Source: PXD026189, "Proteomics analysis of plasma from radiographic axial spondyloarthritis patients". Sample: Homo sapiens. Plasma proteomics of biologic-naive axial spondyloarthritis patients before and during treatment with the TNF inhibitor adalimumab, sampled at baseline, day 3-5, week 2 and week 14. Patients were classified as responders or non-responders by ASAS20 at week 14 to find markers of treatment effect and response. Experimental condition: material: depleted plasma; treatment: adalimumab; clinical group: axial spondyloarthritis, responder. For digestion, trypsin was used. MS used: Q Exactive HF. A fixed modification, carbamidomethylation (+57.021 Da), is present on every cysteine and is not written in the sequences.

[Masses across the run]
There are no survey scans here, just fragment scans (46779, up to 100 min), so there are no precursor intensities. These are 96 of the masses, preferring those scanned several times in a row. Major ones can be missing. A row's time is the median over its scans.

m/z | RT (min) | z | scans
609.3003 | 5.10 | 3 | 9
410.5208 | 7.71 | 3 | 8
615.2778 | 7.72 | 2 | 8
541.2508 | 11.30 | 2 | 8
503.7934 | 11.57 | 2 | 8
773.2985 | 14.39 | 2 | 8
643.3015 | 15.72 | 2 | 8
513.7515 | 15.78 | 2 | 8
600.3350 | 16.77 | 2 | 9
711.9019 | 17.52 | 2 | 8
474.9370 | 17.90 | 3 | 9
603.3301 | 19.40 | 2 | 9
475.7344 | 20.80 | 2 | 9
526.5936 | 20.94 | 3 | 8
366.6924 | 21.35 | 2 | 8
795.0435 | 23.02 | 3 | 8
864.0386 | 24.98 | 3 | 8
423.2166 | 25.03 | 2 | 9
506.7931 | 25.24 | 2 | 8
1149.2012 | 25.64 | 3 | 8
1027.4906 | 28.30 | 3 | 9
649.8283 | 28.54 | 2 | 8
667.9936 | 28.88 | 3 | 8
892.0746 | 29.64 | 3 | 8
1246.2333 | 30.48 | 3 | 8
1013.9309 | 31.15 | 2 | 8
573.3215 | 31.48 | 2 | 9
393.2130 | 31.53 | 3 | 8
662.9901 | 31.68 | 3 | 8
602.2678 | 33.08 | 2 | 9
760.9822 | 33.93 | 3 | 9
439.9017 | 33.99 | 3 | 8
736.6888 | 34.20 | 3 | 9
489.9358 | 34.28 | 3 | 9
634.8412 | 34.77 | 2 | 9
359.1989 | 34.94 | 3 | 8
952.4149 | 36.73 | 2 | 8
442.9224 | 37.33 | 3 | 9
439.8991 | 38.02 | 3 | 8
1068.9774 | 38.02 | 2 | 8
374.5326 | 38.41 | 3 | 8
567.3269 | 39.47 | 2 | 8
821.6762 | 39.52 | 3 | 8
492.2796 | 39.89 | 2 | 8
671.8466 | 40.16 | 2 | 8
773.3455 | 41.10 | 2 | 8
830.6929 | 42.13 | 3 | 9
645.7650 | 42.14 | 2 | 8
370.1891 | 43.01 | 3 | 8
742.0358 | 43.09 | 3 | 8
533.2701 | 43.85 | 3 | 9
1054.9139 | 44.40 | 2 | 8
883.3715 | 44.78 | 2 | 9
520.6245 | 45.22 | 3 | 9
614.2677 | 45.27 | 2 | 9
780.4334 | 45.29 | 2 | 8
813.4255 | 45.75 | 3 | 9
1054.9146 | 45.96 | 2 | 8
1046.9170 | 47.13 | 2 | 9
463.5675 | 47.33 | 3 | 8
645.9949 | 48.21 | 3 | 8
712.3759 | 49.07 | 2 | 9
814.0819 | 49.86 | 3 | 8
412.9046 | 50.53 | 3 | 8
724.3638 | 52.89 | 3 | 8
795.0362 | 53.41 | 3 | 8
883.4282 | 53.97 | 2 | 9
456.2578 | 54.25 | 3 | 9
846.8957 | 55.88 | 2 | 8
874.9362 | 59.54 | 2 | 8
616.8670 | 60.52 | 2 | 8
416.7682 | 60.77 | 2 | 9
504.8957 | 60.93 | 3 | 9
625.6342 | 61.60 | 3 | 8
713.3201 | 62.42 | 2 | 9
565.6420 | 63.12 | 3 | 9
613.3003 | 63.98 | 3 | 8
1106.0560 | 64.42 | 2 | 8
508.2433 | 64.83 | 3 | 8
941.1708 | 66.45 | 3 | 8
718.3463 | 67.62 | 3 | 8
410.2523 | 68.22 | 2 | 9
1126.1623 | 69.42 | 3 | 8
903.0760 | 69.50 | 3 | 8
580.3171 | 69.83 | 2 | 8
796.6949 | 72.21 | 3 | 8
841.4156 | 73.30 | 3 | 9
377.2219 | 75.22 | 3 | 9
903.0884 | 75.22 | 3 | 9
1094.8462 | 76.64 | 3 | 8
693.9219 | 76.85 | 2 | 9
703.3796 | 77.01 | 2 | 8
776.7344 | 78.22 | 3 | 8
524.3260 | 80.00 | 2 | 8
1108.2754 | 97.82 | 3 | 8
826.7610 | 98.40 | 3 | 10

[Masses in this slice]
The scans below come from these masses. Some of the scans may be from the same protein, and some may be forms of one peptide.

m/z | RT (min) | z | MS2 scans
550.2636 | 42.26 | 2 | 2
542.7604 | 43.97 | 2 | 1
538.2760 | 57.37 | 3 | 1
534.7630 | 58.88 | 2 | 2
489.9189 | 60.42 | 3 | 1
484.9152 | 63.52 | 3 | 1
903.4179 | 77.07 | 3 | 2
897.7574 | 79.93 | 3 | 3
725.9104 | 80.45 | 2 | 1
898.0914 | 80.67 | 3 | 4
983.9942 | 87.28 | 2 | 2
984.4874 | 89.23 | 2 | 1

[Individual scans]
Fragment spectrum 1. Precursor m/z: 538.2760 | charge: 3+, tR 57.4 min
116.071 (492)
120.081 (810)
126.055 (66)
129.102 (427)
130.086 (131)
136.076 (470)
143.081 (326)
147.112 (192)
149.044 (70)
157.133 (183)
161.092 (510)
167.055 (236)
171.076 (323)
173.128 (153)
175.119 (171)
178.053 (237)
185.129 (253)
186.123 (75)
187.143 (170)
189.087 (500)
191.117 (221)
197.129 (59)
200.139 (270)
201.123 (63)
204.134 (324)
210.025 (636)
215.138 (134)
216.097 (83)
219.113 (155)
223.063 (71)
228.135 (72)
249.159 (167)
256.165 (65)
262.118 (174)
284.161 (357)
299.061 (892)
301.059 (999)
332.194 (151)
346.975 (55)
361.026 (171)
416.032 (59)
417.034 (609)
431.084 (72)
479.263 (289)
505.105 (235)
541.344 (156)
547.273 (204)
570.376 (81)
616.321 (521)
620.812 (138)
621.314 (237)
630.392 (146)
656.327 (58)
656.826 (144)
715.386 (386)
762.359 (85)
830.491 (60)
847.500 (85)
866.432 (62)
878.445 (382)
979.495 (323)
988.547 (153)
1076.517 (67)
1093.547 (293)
Peak annotations:
ion	m/z
y1 +K	147.11
y2 +G	204.13
y3 +Q	332.19
y4 +F	479.26
y5 +H	616.32
y6 +V	715.39
y7 +Y	878.45
y8 +T	979.50
y9 +N	1093.55
y9(2+)	547.27
y10(2+) +F	620.81
y11(2+) +A	656.33
b2 +ST	189.09
y1-H2O	129.10
y1-NH3	130.09
y2-H2O	186.12
y9-NH3	1076.52
b2-H2O	171.08
b3-H2O	284.16
a2	161.09
int(LA-CO)	157.13
int(LA)	185.13
int(TL-CO)	187.14
int(AF-CO)	191.12
int(TL-H2O)	197.13
int(TL)	215.14
int(NT)	216.10
int(AF)	219.11
int(FN)	262.12
imm F	120.08
imm Y	136.08
Peptide call: STLAFNTYVHFQGK (almost certain, 99%)
Source protein: Angiotensinogen (AGT, P01019)

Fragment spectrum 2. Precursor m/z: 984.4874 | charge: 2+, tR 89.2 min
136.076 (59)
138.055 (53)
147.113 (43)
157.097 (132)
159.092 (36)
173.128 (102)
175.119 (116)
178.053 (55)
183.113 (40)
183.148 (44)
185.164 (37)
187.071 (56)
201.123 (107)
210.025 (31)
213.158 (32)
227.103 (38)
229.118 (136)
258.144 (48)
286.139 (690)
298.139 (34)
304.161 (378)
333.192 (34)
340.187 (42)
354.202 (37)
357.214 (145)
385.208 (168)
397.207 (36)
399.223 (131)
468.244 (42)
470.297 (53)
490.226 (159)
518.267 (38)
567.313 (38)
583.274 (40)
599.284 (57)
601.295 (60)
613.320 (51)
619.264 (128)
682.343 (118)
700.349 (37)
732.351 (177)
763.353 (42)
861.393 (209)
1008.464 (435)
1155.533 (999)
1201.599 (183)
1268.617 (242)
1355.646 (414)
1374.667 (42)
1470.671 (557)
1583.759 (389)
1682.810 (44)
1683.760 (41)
Peak annotations:
ion	m/z
y1 +R	175.12
y2 +E	304.16
y4 +AD	490.23
y5 +E	619.26
y6 +L	732.35
y7 +E	861.39
y8 +F	1008.46
y9 +F	1155.53
y10 +I	1268.62
y11 +S	1355.65
y12 +N(+0.98)	1470.67
y13 +L	1583.76
y14 +V	1682.81
b2 +VG	157.10
b3 +E	286.14
b4 +V	385.21
b6 +LN(+0.98)	613.32
b7 +S	700.35
b7-H2O	682.34
a3	258.14
a4	357.21
int(SI-CO)	173.13
int(SI-H2O)	183.11
int(VL-CO)	185.16
int(GE)	187.07
int(SI)	201.12
int(VL)	213.16
int(EV)	229.12
int(GEVL)	399.22
Peptide call: VGEVLN(+0.98)SIFFELEADER (almost certain, 99%)
Source protein: Angiotensinogen (AGT, P01019)

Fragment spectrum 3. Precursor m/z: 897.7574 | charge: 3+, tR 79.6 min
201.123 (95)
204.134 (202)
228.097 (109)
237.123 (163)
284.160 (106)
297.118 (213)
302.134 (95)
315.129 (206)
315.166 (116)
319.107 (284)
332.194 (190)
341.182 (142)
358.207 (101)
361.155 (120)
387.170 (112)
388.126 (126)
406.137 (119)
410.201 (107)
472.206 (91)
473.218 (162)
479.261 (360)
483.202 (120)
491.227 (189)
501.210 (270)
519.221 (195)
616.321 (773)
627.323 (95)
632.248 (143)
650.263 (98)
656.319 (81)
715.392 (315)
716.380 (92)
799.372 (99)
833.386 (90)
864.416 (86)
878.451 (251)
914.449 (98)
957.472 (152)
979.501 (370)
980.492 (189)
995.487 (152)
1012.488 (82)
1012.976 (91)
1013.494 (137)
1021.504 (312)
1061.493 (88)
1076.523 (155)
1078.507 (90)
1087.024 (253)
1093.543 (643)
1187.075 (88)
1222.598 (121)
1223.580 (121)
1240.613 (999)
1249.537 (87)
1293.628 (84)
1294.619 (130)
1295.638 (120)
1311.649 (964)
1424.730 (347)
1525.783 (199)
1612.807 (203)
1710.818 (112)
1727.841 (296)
Compared with scan 1, this peptide measures about 1078.44 Da heavier. The peaks in common include scan 1's y2, y3, y4, y5, y6, y7, y8 and y9.
Peak annotations:
ion	m/z
y2 +GK	204.13
y3 +Q	332.19
y4 +F	479.26
y5 +H	616.32
y6 +V	715.39
y7 +Y	878.45
y8 +T	979.50
y9 +N	1093.54
y10 +F	1240.61
y11 +A	1311.65
y12 +L	1424.73
y13 +T	1525.78
y14 +S	1612.81
y15 +D	1727.84
y15(2+)	864.42
y17(2+) +SV	957.47
y19(2+) +GA	1021.50
y20(2+) +M	1087.02
y22(2+) +SL	1187.08
b3 +TGC	319.11
b4 +S	406.14
b5 +L	519.22
b6 +M	650.26
y3-NH3	315.17
y9-NH3	1076.52
y10-H2O	1222.60
y10-NH3	1223.58
y11-H2O	1293.63
y11-NH3	1294.62
y15-NH3	1710.82
y19-H2O(2+)	1012.49
y20-NH3(2+)	1078.51
b4-H2O	388.13
b5-H2O	501.21
b6-H2O	632.25
a5	491.23
int(SL)	201.12
int(SVD)	302.13
int(CSL)	361.16
Peptide call: TGCSLMGASVDSTLAFNTYVHFQGK (almost certain, 99%)
Source protein: Angiotensinogen (AGT, P01019)

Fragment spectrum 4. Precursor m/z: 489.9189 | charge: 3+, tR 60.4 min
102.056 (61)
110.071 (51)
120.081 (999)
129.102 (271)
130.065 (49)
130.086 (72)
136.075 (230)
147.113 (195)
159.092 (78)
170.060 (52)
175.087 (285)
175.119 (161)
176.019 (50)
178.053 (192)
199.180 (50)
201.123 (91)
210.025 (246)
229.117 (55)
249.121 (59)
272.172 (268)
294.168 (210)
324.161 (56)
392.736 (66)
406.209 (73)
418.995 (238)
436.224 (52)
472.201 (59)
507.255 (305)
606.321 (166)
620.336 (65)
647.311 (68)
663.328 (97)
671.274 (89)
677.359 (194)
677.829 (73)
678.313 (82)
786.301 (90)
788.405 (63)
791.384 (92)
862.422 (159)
Peak annotations:
ion	m/z
y1 +K	147.11
y3 +GW(+15.99)	406.21
y4 +T	507.26
y5 +V	606.32
y6 +A	677.36
y11(2+)	677.83
b2 +ID	229.12
b5 +RFM	663.33
b6 +Q	791.38
b7 +A	862.42
y1-H2O	129.10
y1-NH3	130.09
a2	201.12
imm F	120.08
imm W	159.09
Peptide call: IDRFMQAVTGW(+15.99)K (more likely than not, 75%)
Source protein: Angiotensinogen (AGT, P01019), if the peptide is right

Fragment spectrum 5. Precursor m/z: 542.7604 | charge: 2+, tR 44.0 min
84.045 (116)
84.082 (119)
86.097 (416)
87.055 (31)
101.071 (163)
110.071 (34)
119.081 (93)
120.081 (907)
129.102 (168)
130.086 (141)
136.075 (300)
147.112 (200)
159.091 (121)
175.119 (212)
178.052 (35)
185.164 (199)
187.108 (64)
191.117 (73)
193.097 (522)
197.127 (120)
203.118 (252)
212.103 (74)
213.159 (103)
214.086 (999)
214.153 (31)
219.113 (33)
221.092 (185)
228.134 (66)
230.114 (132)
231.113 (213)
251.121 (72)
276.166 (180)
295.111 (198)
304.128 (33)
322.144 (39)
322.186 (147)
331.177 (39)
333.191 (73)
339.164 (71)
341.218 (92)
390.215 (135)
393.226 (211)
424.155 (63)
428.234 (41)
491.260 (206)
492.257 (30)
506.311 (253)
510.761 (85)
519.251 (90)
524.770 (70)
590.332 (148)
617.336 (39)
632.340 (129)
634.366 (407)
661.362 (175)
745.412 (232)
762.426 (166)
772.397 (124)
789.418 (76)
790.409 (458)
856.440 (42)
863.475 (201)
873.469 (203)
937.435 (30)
Peak annotations:
ion	m/z
y1 +K	147.11
y2 +W	333.19
y3 +G	390.22
y4 +T	491.26
y5 +V	590.33
y6 +A	661.36
y7 +Q(+0.98)	790.41
y8 +M(+15.99)	937.44
b2 +FM(+15.99)	295.11
b3 +Q(+0.98)	424.16
y1-H2O	129.10
y1-NH3	130.09
y6-H2O(2+)	322.19
y7-H2O	772.40
b2-CH4SO	231.11
parent-CH4SO(2+)	510.76
imm K-NH3	84.08
imm F	120.08
imm W	159.09
Peptide call: FM(+15.99)Q(+0.98)AVTGWK (almost certain, 99%)
Source protein: Angiotensinogen (AGT, P01019)

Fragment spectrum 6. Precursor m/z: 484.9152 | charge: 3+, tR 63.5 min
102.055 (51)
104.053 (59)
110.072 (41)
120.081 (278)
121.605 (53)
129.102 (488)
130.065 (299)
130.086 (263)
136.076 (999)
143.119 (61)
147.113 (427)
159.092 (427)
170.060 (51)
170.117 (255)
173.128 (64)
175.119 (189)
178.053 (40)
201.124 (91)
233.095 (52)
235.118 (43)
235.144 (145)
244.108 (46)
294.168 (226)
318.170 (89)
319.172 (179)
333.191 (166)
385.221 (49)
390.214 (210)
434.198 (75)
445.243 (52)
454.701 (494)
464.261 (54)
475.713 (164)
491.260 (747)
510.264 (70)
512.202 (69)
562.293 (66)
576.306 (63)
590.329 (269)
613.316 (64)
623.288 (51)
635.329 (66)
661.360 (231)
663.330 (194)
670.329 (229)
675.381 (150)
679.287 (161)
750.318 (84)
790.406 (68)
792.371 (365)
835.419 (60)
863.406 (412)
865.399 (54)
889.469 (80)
Relative to scan 5, the neutral mass is about 368.22 Da heavier. Shared peaks include scan 5's y1, y2, y3, y4, y5, y6 and y7. Shifted by that mass: scan 5's b2 to 663.33 (b5 here), b3 to 792.37 (b6 here).
Peak annotations:
ion	m/z
y1 +K	147.11
y2 +W	333.19
y3 +G	390.21
y4 +T	491.26
y5 +V	590.33
y6 +A	661.36
y7 +Q(+0.98)	790.41
y11(2+)	670.33
b3 +IDR	385.22
b5 +FM	663.33
b6 +Q(+0.98)	792.37
b7 +A	863.41
y1-H2O	129.10
y1-NH3	130.09
a2	201.12
a5	635.33
int(GW)	244.11
imm M	104.05
imm F	120.08
imm W	159.09
Peptide call: IDRFMQ(+0.98)AVTGWK (almost certain, 99%)
Source protein: Angiotensinogen (AGT, P01019)

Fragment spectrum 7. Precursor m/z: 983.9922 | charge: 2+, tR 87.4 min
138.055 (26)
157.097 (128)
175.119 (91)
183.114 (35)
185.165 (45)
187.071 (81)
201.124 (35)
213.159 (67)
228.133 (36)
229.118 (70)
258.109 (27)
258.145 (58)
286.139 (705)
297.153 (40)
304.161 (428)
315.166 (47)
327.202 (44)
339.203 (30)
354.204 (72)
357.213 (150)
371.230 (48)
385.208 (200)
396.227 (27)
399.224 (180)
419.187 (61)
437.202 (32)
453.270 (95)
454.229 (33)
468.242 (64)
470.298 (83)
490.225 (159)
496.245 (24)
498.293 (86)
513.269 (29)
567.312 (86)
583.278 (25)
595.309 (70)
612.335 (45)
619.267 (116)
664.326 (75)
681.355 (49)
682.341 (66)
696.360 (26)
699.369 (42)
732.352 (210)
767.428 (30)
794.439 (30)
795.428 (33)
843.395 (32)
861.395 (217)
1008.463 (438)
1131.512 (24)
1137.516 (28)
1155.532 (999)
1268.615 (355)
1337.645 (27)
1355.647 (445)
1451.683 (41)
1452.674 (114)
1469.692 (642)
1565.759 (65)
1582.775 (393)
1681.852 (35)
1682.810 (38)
Compared with scan 2, this peptide measures about 0.99 Da lighter. The peaks in common include that scan's y4, y5, y6, y7, y8, y9, y10 and y11. Shifted by that mass: that scan's b6 to 612.34, b7 to 699.37, y12 to 1469.69, y13 to 1582.78, y14 to 1681.85.
Peak annotations:
ion	m/z
y1 +R	175.12
y2 +E	304.16
y3 +D	419.19
y4 +A	490.23
y5 +E	619.27
y6 +L	732.35
y7 +E	861.40
y8 +F	1008.46
y9 +F	1155.53
y10 +I	1268.62
y11 +S	1355.65
y12 +N	1469.69
y13 +L	1582.78
y14 +V	1681.85
b2 +VG	157.10
b3 +E	286.14
b4 +V	385.21
b5 +L	498.29
b6 +N	612.34
b7 +S	699.37
y9-H2O	1137.52
y11-H2O	1337.65
y12-H2O	1451.68
y12-NH3	1452.67
y13-NH3	1565.76
b6-NH3	595.31
b7-H2O	681.36
b7-NH3	682.34
b8-H2O	794.44
b8-NH3	795.43
a3	258.15
a4	357.21
a5	470.30
int(SI-H2O)	183.11
int(VL-CO)	185.17
int(GE)	187.07
int(SI)	201.12
int(VL)	213.16
int(LN)	228.13
int(EV)	229.12
int(LNS-H2O)	297.15
int(LNS)	315.17
int(VLN)	327.20
int(GEVL)	399.22
Peptide call: VGEVLNSIFFELEADER (almost certain, 99%)
Source protein: Angiotensinogen (AGT, P01019)

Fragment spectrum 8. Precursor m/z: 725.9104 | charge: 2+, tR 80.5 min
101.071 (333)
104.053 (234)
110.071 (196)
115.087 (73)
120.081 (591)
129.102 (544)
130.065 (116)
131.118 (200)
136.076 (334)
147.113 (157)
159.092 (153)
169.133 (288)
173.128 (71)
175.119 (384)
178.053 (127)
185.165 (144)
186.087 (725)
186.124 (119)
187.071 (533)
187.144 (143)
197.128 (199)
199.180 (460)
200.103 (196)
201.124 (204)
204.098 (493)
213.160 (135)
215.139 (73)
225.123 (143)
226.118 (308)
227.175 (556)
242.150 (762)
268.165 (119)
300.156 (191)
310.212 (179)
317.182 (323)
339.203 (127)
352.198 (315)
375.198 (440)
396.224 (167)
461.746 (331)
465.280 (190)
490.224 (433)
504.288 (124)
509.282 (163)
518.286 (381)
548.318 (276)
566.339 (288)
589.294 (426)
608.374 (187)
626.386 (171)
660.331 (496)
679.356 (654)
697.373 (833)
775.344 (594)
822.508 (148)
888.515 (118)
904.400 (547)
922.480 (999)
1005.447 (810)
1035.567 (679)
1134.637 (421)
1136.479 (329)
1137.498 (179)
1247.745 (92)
Peak annotations:
ion	m/z
y2 +QG	204.10
y3 +L	317.18
b2 +TI	215.14
b3 +H	352.20
b4 +L	465.28
b6 +TM	697.37
b8 +PQ	922.48
b8(2+)	461.75
b9 +L	1035.57
b9(2+)	518.29
b10 +V	1134.64
y2-H2O	186.09
y2-NH3	187.07
y3-NH3	300.16
b2-H2O	197.13
b5-H2O	548.32
b6-H2O	679.36
b9-H2O(2+)	509.28
a2	187.14
int(PQL)	339.20
imm Q	101.07
imm M	104.05
imm H	110.07
Peptide call: TIHLTMPQLVLQG (almost certain, 99%)
Source protein: Angiotensinogen (AGT, P01019)

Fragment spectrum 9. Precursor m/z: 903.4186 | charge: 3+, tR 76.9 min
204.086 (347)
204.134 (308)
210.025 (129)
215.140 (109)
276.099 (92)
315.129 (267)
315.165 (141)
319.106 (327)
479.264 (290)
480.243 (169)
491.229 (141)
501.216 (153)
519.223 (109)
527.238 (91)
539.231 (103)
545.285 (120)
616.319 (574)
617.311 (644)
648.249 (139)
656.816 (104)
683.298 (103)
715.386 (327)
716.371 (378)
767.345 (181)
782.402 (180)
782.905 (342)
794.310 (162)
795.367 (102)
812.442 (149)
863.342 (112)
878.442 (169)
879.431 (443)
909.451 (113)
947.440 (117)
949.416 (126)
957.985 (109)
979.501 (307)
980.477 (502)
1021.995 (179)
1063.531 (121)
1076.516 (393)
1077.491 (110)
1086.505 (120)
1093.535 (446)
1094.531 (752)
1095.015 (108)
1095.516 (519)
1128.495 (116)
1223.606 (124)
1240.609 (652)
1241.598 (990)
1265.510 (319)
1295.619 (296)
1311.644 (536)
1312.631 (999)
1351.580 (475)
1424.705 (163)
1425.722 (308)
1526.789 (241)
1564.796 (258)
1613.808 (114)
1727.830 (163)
Compared with scan 3, this peptide measures about 16.98 Da heavier. Shared peaks include that scan's b3, b5, y2, y4, y5, y6, y7 and y8. Shifted by that mass, divided by the ion's charge: scan 3's y20(2+) to 1095.52.
Peak annotations:
ion	m/z
y2 +GK	204.13
y4 +FQ	479.26
y5 +H	616.32
y6 +V	715.39
y7 +Y	878.44
y8 +T	979.50
y9 +N(+0.98)	1094.53
y10 +F	1241.60
y11 +A	1312.63
y11(2+)	656.82
y12 +L	1425.72
y13 +T	1526.79
y14 +S	1613.81
y19(2+)	1022.00
y20(2+) +M(+15.99)	1095.52
b3 +TGC	319.11
b5 +SL	519.22
b8 +M(+15.99)GA	794.31
y3-NH3	315.17
y9-H2O	1076.52
y9-NH3	1077.49
y10-H2O	1223.61
y11-NH3	1295.62
y20-H2O(2+)	1086.51
b5-H2O	501.22
b6-H2O	648.25
b9-H2O	863.34
b13-H2O	1265.51
a5	491.23
int(TL)	215.14
int(M(+15.99)GA)	276.10
Peptide call: TGCSLM(+15.99)GASVDSTLAFN(+0.98)TYVHFQGK (about even, 55%); alternatively TGCSLM(+15.99)GASVDSTLAFNTYVHFQ(+0.98)GK (less likely, 30%)
Source protein: Angiotensinogen (AGT, P01019)

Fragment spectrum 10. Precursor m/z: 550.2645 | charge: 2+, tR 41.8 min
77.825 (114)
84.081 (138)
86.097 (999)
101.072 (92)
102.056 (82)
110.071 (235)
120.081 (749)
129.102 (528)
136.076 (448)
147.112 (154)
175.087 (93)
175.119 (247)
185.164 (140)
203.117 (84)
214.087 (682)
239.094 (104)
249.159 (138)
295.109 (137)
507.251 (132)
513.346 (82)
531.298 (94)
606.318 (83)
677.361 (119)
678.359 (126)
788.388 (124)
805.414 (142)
Against scan 5, the neutral mass is about 15.01 Da heavier. Shared peaks include that scan's b2 and y1. Moved by the same mass: scan 5's y7 to 805.41.
Peak annotations:
ion	m/z
y1 +K	147.11
y4 +TGW(+15.99)	507.25
y5 +V	606.32
y6 +A	677.36
y7 +Q	805.41
b2 +FM(+15.99)	295.11
y1-H2O	129.10
y7-NH3	788.39
imm K-NH3	84.08
imm Q	101.07
imm F	120.08
Peptide call: FM(+15.99)QAVTGW(+15.99)K (more likely than not, 70%)
Source protein: Angiotensinogen (AGT, P01019), if the peptide is right

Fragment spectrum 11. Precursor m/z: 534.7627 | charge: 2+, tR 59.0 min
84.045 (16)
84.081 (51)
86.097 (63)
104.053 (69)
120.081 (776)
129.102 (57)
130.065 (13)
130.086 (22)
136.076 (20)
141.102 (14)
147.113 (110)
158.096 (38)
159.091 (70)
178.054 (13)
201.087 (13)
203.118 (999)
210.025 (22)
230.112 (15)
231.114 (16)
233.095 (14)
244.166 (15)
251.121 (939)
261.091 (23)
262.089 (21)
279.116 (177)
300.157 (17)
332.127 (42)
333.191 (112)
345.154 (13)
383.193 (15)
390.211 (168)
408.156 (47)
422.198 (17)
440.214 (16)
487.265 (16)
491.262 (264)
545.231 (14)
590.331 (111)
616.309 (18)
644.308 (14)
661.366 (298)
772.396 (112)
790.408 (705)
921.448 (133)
Relative to scan 5, this peptide measures about 16.00 Da lighter. The peaks in common include that scan's y1, y2, y3, y4, y5, y6 and y7. Moved by the same mass: scan 5's b2 to 279.12, b3 to 408.16, y8 to 921.45.
Peak annotations:
ion	m/z
y1 +K	147.11
y2 +W	333.19
y3 +G	390.21
y4 +T	491.26
y5 +V	590.33
y6 +A	661.37
y7 +Q(+0.98)	790.41
y8 +M	921.45
b2 +FM	279.12
b3 +Q(+0.98)	408.16
y1-H2O	129.10
y1-NH3	130.09
y7-H2O	772.40
a2	251.12
int(Q(+0.98)A)	201.09
int(MQ(+0.98)-CO)	233.10
int(MQ(+0.98))	261.09
int(Q(+0.98)AV)	300.16
int(MQ(+0.98)A)	332.13
int(TGW)	345.15
imm K-NH3	84.08
imm M	104.05
imm F	120.08
imm W	159.09
Peptide call: FMQ(+0.98)AVTGWK (almost certain, 99%)
Source protein: Angiotensinogen (AGT, P01019)

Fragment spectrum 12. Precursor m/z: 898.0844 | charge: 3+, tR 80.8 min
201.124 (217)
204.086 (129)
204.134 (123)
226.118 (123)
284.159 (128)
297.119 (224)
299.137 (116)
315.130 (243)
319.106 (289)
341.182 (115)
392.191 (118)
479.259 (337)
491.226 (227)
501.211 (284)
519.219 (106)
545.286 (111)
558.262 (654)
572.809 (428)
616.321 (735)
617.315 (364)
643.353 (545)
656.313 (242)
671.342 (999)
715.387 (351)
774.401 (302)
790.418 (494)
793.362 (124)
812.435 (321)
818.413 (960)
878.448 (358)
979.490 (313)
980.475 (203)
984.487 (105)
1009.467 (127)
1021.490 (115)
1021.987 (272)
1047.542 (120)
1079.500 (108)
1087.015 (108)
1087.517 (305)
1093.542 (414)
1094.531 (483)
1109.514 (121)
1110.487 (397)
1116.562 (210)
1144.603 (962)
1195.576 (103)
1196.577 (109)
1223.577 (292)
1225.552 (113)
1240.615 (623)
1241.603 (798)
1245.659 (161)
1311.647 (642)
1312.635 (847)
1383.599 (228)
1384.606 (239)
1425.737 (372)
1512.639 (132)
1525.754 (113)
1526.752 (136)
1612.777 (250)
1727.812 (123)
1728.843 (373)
Peak annotations:
ion	m/z
y2 +GK	204.13
y4 +FQ	479.26
y5 +H	616.32
y6 +V	715.39
y7 +Y	878.45
y8 +T	979.49
y9 +N(+0.98)	1094.53
y10 +F	1241.60
y11 +A	1312.64
y12 +L	1425.74
y13 +T	1526.75
y15 +DS	1728.84
y19(2+)	1021.99
y20(2+) +M	1087.52
b3 +TGC	319.11
b5 +SL	519.22
y10-H2O	1223.58
y18-H2O(2+)	984.49
b5-H2O	501.21
a5	491.23
Peptide call: TGCSLMGASVDSTLAFN(+0.98)TYVHFQGK (about even, 45%)
Source protein: Angiotensinogen (AGT, P01019), if the peptide is right

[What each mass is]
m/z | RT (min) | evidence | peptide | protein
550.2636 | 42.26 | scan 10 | FM(+15.99)QAVTGW(+15.99)K (uncertain) | AGT, if the peptide is right
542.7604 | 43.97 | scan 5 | FM(+15.99)Q(+0.98)AVTGWK | AGT
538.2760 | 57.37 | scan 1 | STLAFNTYVHFQGK | AGT
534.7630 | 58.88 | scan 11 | FMQ(+0.98)AVTGWK | AGT
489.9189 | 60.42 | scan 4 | IDRFMQAVTGW(+15.99)K (uncertain) | AGT, if the peptide is right
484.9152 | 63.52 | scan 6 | IDRFMQ(+0.98)AVTGWK | AGT
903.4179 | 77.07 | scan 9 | TGCSLM(+15.99)GASVDSTLAFN(+0.98)TYVHFQGK (site uncertain) | AGT
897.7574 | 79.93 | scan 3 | TGCSLMGASVDSTLAFNTYVHFQGK | AGT
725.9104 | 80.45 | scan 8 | TIHLTMPQLVLQG | AGT
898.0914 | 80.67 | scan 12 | TGCSLMGASVDSTLAFN(+0.98)TYVHFQGK (only a guess) | AGT, if the peptide is right
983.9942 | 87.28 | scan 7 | VGEVLNSIFFELEADER | AGT
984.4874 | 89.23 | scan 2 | VGEVLN(+0.98)SIFFELEADER | AGT

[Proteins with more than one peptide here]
- Scans 1, 2, 3, 5, 6, 7, 8, 9 and 11: 6 peptides of Angiotensinogen (AGT, P01019). These scans cover residues 242-278, 367-379 and 412-428 of its 476 residues. Scans 4, 10 and 12 may belong here too.